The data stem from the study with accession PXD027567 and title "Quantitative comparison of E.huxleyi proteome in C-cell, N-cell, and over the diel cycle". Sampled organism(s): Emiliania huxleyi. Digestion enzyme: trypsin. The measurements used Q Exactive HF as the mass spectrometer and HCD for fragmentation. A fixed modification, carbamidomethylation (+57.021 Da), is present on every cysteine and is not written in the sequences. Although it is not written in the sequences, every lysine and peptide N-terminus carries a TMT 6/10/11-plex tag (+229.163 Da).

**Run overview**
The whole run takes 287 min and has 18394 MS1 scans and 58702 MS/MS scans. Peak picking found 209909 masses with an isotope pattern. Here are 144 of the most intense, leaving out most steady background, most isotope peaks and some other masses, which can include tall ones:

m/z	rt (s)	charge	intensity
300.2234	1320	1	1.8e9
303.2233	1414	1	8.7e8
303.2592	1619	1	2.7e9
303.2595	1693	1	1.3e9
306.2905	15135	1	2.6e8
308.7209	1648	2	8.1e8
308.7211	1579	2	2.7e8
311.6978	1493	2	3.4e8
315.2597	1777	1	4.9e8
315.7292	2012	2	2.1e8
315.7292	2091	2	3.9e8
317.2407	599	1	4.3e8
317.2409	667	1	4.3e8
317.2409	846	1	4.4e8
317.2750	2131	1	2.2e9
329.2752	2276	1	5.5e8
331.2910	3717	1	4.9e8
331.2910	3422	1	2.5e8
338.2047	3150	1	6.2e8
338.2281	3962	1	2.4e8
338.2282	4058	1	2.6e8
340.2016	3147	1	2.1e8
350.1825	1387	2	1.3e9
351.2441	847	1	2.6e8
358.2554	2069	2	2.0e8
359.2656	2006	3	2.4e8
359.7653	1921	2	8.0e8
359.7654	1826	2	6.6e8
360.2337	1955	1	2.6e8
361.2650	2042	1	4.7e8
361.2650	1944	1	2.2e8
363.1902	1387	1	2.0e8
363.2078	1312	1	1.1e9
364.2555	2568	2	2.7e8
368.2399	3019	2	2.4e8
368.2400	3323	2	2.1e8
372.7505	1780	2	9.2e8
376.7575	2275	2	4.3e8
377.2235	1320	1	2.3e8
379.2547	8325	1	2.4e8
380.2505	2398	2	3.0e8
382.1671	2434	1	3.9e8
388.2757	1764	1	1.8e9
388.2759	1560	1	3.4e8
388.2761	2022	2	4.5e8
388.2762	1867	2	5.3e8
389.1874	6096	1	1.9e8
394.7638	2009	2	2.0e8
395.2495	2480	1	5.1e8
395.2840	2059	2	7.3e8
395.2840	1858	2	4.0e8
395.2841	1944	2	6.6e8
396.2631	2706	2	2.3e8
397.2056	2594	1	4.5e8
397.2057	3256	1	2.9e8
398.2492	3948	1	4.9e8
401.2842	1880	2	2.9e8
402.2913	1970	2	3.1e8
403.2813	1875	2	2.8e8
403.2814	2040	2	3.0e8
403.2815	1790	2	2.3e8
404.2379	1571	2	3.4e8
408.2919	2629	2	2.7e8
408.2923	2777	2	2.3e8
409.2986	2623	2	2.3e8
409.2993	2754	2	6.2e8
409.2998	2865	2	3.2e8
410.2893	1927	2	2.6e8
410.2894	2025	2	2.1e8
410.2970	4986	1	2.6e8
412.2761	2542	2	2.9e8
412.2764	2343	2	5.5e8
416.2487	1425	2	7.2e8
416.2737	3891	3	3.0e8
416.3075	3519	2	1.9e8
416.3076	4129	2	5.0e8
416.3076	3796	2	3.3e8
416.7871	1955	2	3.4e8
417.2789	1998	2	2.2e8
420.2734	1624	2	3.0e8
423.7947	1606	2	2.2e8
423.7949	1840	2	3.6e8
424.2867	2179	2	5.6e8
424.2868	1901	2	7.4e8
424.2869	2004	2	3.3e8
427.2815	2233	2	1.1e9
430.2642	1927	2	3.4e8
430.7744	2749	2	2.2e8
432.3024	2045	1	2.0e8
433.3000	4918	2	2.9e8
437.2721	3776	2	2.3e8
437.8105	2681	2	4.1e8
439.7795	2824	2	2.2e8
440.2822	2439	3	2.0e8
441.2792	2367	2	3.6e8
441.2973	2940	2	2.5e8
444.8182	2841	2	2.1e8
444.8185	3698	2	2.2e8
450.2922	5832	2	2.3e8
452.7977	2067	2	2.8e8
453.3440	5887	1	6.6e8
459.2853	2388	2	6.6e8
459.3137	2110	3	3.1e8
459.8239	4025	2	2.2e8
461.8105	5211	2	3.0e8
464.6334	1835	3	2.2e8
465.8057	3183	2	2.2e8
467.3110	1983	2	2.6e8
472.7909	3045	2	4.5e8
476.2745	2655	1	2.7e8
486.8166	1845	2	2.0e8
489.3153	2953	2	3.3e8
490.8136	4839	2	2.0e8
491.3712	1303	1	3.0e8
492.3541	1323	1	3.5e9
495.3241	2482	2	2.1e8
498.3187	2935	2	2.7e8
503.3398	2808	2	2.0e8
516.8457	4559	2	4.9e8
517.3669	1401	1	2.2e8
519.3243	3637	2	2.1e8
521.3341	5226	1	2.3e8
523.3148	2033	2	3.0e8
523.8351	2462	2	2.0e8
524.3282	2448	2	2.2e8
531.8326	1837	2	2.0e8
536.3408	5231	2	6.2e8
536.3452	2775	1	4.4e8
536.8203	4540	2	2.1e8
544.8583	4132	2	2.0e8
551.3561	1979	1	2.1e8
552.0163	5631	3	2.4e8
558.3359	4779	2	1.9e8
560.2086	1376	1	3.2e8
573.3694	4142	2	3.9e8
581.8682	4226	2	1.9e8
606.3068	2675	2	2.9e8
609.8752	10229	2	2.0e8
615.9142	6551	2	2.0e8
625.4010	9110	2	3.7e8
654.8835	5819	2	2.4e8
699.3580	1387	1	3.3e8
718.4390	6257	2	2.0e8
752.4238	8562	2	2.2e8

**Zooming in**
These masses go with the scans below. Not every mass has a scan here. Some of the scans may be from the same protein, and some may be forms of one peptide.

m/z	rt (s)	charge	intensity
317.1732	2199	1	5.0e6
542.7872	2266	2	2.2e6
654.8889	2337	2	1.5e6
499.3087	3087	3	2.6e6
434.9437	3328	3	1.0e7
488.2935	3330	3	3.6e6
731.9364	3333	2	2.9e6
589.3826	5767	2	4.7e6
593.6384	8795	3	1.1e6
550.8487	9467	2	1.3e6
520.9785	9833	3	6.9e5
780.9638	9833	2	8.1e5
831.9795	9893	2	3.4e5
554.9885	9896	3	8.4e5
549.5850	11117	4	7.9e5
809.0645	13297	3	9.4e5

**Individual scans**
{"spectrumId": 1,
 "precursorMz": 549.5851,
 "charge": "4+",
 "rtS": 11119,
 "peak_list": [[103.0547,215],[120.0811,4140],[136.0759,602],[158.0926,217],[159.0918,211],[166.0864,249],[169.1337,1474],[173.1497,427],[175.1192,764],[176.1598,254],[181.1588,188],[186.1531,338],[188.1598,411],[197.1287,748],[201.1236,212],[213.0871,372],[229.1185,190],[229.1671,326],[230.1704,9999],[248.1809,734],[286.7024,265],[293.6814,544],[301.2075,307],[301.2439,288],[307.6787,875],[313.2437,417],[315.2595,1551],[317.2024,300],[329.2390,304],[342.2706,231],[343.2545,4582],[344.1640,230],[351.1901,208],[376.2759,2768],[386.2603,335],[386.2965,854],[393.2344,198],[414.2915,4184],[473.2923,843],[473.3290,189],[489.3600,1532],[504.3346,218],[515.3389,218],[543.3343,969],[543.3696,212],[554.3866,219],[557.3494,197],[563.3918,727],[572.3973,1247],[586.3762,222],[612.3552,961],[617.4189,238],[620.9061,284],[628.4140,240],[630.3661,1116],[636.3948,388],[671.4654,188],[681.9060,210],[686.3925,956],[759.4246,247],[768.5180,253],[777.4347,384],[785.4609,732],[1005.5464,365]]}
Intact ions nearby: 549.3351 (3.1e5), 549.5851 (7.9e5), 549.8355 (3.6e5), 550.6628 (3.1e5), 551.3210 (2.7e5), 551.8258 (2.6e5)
Top hit: IAESFLDKPVM[Oxidation]LK at M+1 (99%)
Protein: RNA helicase (EHUX00137_LOCUS41801, A0A7S3TP18)
Fragment ions: 120.08 = immonium F | 169.13 = internal-PV-CO | 197.13 = internal-PV | 201.12 = internal-LD-CO | 229.12 = internal-LD | 230.17 = intact tag | 315.26 = a1 | 343.25 = b1 | 344.16 = internal-PVM[Oxidation] | 376.28 = y1 | 386.30 = a2 | 414.29 = b2 | 473.29 = internal-DK | 489.36 = y2 | 515.34 = a3 | 543.33 = b3 | 554.39 = internal-KPV | 572.40 = y3-CH4SO | 586.38 = internal-LDK | 612.36 = b4-H2O | 630.37 = b4 | 636.39 = y3 | 671.47 = y4-CH4SO | 681.91 = b8++ | 759.42 = b5-H2O | 768.52 = y5-CH4SO | 777.43 = b5 | 1005.55 = b7

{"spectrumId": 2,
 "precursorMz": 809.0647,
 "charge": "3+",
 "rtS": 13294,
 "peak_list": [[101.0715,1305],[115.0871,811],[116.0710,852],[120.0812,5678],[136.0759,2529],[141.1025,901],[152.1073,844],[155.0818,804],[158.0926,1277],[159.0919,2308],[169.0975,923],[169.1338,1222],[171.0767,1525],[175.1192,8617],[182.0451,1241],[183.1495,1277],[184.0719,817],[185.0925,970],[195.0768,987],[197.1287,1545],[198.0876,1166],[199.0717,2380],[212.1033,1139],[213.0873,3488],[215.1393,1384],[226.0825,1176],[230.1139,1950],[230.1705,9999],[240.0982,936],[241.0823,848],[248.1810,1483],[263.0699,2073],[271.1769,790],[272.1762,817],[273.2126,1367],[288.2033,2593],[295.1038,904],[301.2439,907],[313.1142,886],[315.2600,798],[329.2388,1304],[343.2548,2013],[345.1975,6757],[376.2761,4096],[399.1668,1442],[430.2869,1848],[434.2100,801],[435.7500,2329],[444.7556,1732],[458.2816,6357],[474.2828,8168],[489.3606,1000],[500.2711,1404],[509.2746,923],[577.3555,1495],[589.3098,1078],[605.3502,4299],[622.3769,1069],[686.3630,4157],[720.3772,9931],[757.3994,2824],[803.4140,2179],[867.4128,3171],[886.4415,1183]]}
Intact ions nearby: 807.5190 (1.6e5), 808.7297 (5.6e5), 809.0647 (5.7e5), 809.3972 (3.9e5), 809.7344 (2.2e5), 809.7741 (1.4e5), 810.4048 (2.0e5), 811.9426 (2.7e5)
Top hit: DLFDM[Oxidation]LTQSNQEAPDWLR at M+1 (99%)
Protein: RNA helicase (EHUX00137_LOCUS41801, A0A7S3TP18)
Fragment ions: 101.07 = immonium Q | 120.08 = immonium F | 141.10 = internal-AP-CO | 158.09 = y1-NH3 | 159.09 = immonium W | 169.10 = internal-AP | 175.12 = y1 | 185.09 = internal-PD-CO | 197.13 = internal-LT-H2O | 212.10 = internal-TQ-H2O | 213.09 = internal-PD | 215.14 = internal-LT | 230.11 = internal-TQ | 230.17 = intact tag | 263.07 = internal-DM[Oxidation] | 271.18 = y2-NH3 | 288.20 = y2 | 345.20 = b1 | 399.17 = internal-PDW | 430.29 = a2 | 458.28 = b2 | 474.28 = y3 | 577.36 = a3 | 589.31 = y4 | 605.35 = b3 | 686.36 = y5 | 720.38 = b4 | 757.40 = y6 | 803.41 = b5-CH4SO | 867.41 = b5 | 886.44 = y7

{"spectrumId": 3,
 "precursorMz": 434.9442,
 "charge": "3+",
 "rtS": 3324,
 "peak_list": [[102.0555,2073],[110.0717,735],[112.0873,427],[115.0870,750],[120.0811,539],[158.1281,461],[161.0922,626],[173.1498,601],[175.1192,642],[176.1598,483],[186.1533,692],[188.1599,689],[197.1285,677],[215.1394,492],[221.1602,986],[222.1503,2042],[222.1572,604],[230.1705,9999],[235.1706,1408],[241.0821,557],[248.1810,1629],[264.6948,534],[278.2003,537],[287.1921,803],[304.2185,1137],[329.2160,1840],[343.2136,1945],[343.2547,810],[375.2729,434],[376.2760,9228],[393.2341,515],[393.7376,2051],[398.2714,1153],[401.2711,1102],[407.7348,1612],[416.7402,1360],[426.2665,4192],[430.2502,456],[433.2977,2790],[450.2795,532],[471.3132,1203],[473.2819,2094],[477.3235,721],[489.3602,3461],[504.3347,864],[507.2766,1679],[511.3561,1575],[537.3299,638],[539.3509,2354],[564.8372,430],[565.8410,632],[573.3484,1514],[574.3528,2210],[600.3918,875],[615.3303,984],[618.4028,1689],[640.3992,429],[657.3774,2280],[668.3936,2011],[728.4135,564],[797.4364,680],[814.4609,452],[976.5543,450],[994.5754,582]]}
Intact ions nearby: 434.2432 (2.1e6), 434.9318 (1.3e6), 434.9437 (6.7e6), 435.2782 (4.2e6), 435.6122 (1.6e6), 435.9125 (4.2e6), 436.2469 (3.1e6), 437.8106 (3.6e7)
Top hit: GLREELK (55%)
Protein: Uncharacterized protein (EMIHUDRAFT_229773, R1FD64), if the peptide is right
Fragment ions: 102.06 = immonium E | 112.09 = immonium R-NH3 | 230.17 = intact tag | 287.19 = b1 | 343.21 = b4++ | 376.28 = y1 | 407.73 = b5++ | 489.36 = y2 | 539.35 = b3-NH3 | 600.39 = y3-H2O | 618.40 = y3 | 668.39 = b4-NH3 | 797.44 = b5-NH3 | 814.46 = b5

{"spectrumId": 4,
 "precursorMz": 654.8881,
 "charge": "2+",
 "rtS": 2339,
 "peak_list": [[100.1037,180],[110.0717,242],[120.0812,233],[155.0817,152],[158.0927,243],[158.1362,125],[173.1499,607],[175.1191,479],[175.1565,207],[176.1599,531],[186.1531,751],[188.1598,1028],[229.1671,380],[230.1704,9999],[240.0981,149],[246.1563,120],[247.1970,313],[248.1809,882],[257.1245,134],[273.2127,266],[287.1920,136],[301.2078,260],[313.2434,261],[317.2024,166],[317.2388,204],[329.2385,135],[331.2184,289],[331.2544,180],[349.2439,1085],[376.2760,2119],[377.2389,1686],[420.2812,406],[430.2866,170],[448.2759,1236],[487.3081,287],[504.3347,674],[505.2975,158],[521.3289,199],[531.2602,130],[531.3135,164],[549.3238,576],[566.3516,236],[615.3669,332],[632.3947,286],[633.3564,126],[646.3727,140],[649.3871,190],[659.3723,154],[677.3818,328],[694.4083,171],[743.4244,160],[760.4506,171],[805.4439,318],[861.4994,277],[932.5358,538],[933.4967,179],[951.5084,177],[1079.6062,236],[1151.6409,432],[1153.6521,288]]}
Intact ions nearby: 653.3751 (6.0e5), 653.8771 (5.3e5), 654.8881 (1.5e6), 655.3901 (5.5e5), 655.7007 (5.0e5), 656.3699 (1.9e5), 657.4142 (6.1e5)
Top hit: FATQQQK (99%)
Protein: Uncharacterized protein (EMIHUDRAFT_229773, R1FD64)
Fragment ions: 120.08 = immonium F | 230.17 = intact tag | 349.24 = a1 | 376.28 = y1 | 377.24 = b1 | 420.28 = a2 | 448.28 = b2 | 487.31 = y2-NH3 | 504.33 = y2 | 521.33 = a3 | 531.31 = b3-H2O | 549.32 = b3 | 615.37 = y3-NH3 | 632.39 = y3 | 646.37 = p-NH3++ | 649.39 = a4 | 659.37 = b4-H2O | 677.38 = b4 | 743.42 = y4-NH3 | 760.45 = y4 | 805.44 = b5 | 861.50 = y5 | 932.54 = y6 | 933.50 = b6

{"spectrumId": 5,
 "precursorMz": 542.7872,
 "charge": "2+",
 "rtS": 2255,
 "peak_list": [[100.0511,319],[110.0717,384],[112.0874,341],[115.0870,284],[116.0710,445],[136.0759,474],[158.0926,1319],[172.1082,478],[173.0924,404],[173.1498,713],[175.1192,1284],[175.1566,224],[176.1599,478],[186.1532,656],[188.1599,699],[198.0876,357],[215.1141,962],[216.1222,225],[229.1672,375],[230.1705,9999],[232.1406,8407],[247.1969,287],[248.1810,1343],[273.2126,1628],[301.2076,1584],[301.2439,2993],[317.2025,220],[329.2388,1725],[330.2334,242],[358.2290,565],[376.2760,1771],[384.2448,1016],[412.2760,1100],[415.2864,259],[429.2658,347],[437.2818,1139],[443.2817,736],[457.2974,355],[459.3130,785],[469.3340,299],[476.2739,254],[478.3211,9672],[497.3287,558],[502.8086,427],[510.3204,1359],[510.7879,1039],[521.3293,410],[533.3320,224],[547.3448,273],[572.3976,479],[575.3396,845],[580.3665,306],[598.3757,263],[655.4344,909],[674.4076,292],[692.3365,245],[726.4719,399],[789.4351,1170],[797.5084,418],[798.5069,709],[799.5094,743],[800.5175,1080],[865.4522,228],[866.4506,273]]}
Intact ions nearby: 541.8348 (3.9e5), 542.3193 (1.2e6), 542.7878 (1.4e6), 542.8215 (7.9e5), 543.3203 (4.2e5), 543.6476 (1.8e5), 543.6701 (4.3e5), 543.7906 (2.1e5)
Top hit: VM[Oxidation]YVDGR (55%)
Protein: RNA helicase (EHUX00137_LOCUS41801, A0A7S3TP18), if the peptide is right
Fragment ions: 112.09 = immonium R-NH3 | 136.08 = immonium Y | 158.09 = y1-NH3 | 175.12 = y1 | 215.11 = y2-NH3 | 230.17 = intact tag | 232.14 = y2 | 301.24 = a1 | 329.24 = b1 | 412.28 = b2-CH4SO | 476.27 = b2 | 510.79 = p-CH4SO++ | 575.34 = b3-CH4SO | 674.41 = b4-CH4SO | 692.34 = y6-CH4SO | 789.44 = b5-CH4SO

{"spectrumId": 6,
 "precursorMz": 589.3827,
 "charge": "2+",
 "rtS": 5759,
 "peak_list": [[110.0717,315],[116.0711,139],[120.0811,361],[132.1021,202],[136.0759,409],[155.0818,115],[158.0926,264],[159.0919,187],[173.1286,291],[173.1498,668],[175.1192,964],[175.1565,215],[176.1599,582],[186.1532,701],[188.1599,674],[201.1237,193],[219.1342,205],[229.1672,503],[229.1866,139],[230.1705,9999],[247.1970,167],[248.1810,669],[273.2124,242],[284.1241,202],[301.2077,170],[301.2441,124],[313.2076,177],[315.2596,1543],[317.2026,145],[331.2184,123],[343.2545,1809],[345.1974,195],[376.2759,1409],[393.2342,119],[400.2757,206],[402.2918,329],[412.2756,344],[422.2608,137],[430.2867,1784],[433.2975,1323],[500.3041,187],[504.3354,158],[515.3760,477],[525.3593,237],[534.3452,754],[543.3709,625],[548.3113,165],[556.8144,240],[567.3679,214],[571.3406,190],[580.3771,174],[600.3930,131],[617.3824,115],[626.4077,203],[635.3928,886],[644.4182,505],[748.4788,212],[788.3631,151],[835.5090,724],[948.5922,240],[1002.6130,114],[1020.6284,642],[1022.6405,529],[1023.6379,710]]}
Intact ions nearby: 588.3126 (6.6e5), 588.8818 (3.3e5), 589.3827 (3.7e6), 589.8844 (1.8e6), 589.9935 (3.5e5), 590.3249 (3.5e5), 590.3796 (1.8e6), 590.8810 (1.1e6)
Top hit: LSLTTGK (90%)
Protein: Uncharacterized protein (EMIHUDRAFT_451814, R1BXA2)
Fragment ions: 230.17 = intact tag | 315.26 = a1 | 343.25 = b1 | 376.28 = y1 | 402.29 = a2 | 412.28 = b2-H2O | 430.29 = b2 | 433.30 = y2 | 515.38 = a3 | 525.36 = b3-H2O | 534.35 = y3 | 543.37 = b3 | 580.38 = p-H2O++ | 617.38 = y4-H2O | 626.41 = b4-H2O | 635.39 = y4 | 644.42 = b4 | 748.48 = y5 | 835.51 = y6

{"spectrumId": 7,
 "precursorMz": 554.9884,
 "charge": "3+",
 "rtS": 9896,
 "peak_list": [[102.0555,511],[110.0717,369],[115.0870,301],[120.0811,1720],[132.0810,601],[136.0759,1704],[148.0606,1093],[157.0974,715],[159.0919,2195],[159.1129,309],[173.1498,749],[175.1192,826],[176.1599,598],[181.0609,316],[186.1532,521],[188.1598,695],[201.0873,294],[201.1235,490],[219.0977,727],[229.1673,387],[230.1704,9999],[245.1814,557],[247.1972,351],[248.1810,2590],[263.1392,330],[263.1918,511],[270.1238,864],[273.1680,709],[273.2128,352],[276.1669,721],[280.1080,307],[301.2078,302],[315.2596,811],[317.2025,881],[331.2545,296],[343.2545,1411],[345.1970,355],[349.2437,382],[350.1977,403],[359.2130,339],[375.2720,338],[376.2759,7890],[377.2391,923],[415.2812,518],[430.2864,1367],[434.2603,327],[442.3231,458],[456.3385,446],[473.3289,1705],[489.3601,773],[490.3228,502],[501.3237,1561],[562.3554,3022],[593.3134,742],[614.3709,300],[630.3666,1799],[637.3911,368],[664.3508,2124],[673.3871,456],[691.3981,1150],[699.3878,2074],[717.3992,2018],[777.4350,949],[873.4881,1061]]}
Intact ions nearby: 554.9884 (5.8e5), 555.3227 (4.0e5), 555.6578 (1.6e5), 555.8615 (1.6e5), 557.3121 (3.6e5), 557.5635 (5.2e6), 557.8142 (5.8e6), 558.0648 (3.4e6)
Top hit: SLAESVGVEWK (99%)
Protein: Uncharacterized protein (EMIHUDRAFT_229773, R1FD64)
Fragment ions: 102.06 = immonium E | 159.09 = immonium W | 230.17 = intact tag | 273.17 = y2-NH3++ | 317.20 = b1 | 376.28 = y1 | 430.29 = b2 | 473.33 = a3 | 501.32 = b3 | 562.36 = y2 | 630.37 = b4 | 673.39 = y3-H2O | 691.40 = y3 | 699.39 = b5-H2O | 717.40 = b5 | 873.49 = b7

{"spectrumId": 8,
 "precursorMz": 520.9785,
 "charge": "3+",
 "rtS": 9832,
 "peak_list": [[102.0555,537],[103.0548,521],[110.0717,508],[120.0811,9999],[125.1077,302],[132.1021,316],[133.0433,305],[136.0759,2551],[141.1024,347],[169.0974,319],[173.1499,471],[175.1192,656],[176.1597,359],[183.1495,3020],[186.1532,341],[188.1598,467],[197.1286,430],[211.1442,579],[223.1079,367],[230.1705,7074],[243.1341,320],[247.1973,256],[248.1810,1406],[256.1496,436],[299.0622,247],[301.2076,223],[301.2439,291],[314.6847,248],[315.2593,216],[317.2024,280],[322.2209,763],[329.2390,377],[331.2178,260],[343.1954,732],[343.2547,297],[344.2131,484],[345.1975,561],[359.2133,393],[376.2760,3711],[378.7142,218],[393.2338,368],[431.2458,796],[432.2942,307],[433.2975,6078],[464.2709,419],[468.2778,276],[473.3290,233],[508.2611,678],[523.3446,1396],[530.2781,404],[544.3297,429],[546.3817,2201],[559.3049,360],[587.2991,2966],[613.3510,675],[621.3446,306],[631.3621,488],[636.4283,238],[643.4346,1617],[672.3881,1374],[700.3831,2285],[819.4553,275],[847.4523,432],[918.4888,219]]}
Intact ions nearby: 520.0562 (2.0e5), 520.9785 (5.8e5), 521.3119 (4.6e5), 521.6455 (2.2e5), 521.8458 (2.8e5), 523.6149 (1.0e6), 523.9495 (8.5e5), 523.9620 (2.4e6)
Top hit: EGGGGLFAPLGK (99%)
Protein: Uncharacterized protein (EMIHUDRAFT_229773, R1FD64)
Fragment ions: 102.06 = immonium E | 120.08 = immonium F | 141.10 = internal-AP-CO | 169.10 = internal-AP | 183.15 = internal-PL-CO | 211.14 = internal-PL | 230.17 = intact tag | 322.22 = y4++ | 331.22 = a1 | 359.21 = b1 | 376.28 = y1 | 433.30 = y2 | 530.28 = b4 | 546.38 = y3 | 559.30 = a5 | 587.30 = b5 | 643.43 = y4 | 672.39 = a6 | 700.38 = b6 | 819.46 = a7 | 847.45 = b7 | 918.49 = b8

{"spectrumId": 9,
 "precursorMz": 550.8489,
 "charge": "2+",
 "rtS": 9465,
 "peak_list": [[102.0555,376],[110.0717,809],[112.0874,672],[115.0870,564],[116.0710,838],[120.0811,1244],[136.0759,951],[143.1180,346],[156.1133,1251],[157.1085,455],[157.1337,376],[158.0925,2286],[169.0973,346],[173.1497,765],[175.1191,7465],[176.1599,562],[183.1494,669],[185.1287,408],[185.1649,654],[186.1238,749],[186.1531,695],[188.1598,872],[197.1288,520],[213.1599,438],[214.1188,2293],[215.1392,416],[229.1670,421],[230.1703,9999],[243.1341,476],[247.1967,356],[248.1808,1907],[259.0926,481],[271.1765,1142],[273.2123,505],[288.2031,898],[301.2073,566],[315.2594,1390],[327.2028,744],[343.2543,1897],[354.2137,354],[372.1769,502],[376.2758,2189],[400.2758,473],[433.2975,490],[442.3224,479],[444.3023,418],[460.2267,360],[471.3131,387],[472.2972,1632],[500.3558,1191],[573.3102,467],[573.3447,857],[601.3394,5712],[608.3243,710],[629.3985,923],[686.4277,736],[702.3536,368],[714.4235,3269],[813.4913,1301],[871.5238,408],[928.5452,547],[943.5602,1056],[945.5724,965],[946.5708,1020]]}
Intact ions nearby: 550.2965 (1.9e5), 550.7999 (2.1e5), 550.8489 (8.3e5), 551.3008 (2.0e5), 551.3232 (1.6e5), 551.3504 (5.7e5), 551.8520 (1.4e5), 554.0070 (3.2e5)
Top hit: LEELVLR (85%)
Protein: Uncharacterized protein (EMIHUDRAFT_451814, R1BXA2)
Fragment ions: 102.06 = immonium E | 112.09 = immonium R-NH3 | 157.11 = y1-H2O | 158.09 = y1-NH3 | 175.12 = y1 | 185.16 = internal-LV-CO | 213.16 = internal-LV | 215.14 = internal-EL-CO | 230.17 = intact tag | 243.13 = internal-EL | 259.09 = internal-EE | 271.18 = y2-NH3 | 288.20 = y2 | 315.26 = a1 | 343.25 = b1 | 372.18 = internal-EEL | 444.30 = a2 | 472.30 = b2 | 500.36 = y4 | 573.34 = a3 | 601.34 = b3 | 629.40 = y5 | 686.43 = a4 | 714.42 = b4 | 813.49 = b5

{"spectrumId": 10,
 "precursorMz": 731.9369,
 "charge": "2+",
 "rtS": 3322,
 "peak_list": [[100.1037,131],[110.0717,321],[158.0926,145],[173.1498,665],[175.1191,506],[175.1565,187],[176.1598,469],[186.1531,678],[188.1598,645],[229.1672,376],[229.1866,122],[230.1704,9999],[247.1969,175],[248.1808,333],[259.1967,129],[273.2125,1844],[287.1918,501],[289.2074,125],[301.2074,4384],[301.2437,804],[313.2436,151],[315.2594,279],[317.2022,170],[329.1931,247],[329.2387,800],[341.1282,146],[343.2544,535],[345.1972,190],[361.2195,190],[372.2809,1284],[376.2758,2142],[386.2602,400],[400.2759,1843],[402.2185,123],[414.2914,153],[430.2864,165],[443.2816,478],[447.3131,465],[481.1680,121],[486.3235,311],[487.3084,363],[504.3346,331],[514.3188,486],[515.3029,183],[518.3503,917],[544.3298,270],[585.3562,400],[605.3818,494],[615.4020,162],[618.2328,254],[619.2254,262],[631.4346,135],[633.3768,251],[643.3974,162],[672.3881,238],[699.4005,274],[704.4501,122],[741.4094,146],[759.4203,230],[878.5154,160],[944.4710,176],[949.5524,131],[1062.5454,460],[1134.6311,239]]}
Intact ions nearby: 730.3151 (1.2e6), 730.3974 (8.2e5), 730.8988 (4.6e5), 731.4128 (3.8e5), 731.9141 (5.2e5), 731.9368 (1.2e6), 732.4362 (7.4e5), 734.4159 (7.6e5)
Top hit: VGGAASSVTQK (99%)
Protein: RNA helicase (EHUX00137_LOCUS41801, A0A7S3TP18)
Fragment ions: 230.17 = intact tag | 301.24 = a1 | 329.24 = b1 | 376.28 = y1 | 386.26 = b2 | 443.28 = b3 | 486.32 = y2-H2O | 487.31 = y2-NH3 | 504.33 = y2 | 514.32 = b4 | 585.36 = b5 | 605.38 = y3 | 672.39 = b6 | 704.45 = y4 | 741.41 = b7-H2O | 759.42 = b7 | 878.52 = y6 | 949.55 = y7 | 1134.63 = y10

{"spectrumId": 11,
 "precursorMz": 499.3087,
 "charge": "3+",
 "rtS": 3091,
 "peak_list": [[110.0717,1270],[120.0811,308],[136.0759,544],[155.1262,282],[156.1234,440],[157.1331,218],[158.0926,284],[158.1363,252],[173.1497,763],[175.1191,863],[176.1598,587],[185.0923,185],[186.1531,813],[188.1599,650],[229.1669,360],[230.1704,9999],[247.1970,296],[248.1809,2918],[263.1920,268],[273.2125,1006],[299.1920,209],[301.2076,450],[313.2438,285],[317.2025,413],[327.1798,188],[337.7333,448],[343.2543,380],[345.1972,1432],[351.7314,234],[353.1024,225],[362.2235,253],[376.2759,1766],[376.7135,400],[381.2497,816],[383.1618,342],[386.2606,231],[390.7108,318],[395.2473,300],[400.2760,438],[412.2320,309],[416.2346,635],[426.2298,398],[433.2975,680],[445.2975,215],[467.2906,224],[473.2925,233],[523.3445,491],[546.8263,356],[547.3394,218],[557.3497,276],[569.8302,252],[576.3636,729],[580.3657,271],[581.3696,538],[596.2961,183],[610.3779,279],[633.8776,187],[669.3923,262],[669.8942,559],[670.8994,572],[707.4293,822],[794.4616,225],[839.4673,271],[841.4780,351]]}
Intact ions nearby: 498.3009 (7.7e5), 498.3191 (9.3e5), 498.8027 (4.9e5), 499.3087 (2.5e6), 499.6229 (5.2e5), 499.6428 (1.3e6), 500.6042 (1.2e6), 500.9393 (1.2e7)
Top hit: DKSPSFK (99%)
Protein: Uncharacterized protein (EMIHUDRAFT_451814, R1BXA2)
Fragment ions: 120.08 = immonium F | 230.17 = intact tag | 317.20 = a1 | 345.20 = b1 | 351.73 = b2++ | 376.28 = y1 | 395.25 = b3++ | 523.34 = y2 | 576.36 = y6++ | 610.38 = y3 | 707.43 = y4 | 794.46 = y5

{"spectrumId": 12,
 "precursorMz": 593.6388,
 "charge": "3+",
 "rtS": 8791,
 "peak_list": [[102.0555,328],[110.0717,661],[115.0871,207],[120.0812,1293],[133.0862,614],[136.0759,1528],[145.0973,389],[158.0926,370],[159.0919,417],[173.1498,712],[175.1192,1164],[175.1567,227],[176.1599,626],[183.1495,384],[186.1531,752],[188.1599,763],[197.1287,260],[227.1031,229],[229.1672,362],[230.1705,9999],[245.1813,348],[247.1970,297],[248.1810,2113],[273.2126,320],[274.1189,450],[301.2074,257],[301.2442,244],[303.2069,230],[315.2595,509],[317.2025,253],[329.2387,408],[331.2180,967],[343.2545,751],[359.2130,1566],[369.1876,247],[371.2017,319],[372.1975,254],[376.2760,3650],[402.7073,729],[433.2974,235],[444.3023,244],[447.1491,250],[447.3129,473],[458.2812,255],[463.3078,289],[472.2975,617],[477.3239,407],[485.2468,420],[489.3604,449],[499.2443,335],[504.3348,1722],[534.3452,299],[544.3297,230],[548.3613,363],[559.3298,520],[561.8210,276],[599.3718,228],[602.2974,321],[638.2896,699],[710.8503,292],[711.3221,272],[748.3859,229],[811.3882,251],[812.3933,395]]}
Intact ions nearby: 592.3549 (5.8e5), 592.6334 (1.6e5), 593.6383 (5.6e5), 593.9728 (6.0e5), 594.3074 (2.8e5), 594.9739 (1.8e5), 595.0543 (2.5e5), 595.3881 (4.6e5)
Top hit: unknown

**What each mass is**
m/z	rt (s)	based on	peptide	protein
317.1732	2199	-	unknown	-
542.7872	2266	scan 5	VM[Oxidation]YVDGR (uncertain)	RNA helicase (A0A7S3TP18), if the peptide is right
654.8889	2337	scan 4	FATQQQK	Uncharacterized protein (R1FD64)
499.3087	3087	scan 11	DKSPSFK	Uncharacterized protein (R1BXA2)
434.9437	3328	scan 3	GLREELK (uncertain)	Uncharacterized protein (R1FD64), if the peptide is right
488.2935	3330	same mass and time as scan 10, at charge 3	VGGAASSVTQK	RNA helicase (A0A7S3TP18)
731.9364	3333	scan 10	VGGAASSVTQK	RNA helicase (A0A7S3TP18)
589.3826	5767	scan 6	LSLTTGK	Uncharacterized protein (R1BXA2)
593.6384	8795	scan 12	unknown	-
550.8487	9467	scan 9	LEELVLR	Uncharacterized protein (R1BXA2)
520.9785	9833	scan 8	EGGGGLFAPLGK	Uncharacterized protein (R1FD64)
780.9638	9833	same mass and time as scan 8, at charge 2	EGGGGLFAPLGK	Uncharacterized protein (R1FD64)
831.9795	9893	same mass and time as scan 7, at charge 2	SLAESVGVEWK	Uncharacterized protein (R1FD64)
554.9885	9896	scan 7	SLAESVGVEWK	Uncharacterized protein (R1FD64)
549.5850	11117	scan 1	IAESFLDKPVM[Oxidation]LK at M+1	RNA helicase (A0A7S3TP18)
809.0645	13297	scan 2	DLFDM[Oxidation]LTQSNQEAPDWLR at M+1	RNA helicase (A0A7S3TP18)

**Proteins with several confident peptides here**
- Scans 1, 2 and 10: 3 peptides of RNA helicase (EHUX00137_LOCUS41801, A0A7S3TP18). These scans cover residues 49-61, 65-75 and 210-227 of its 250 residues. Scan 5 may belong here too.
- Scans 4, 7 and 8: 3 peptides of Uncharacterized protein (EMIHUDRAFT_229773, R1FD64). These scans cover residues 79-85, 149-160 and 167-177 of its 177 residues. Scan 3 may belong here too.
- Scans 6, 9 and 11: 3 peptides of Uncharacterized protein (EMIHUDRAFT_451814, R1BXA2). These scans cover residues 25-31, 127-133 and 245-251 of its 322 residues.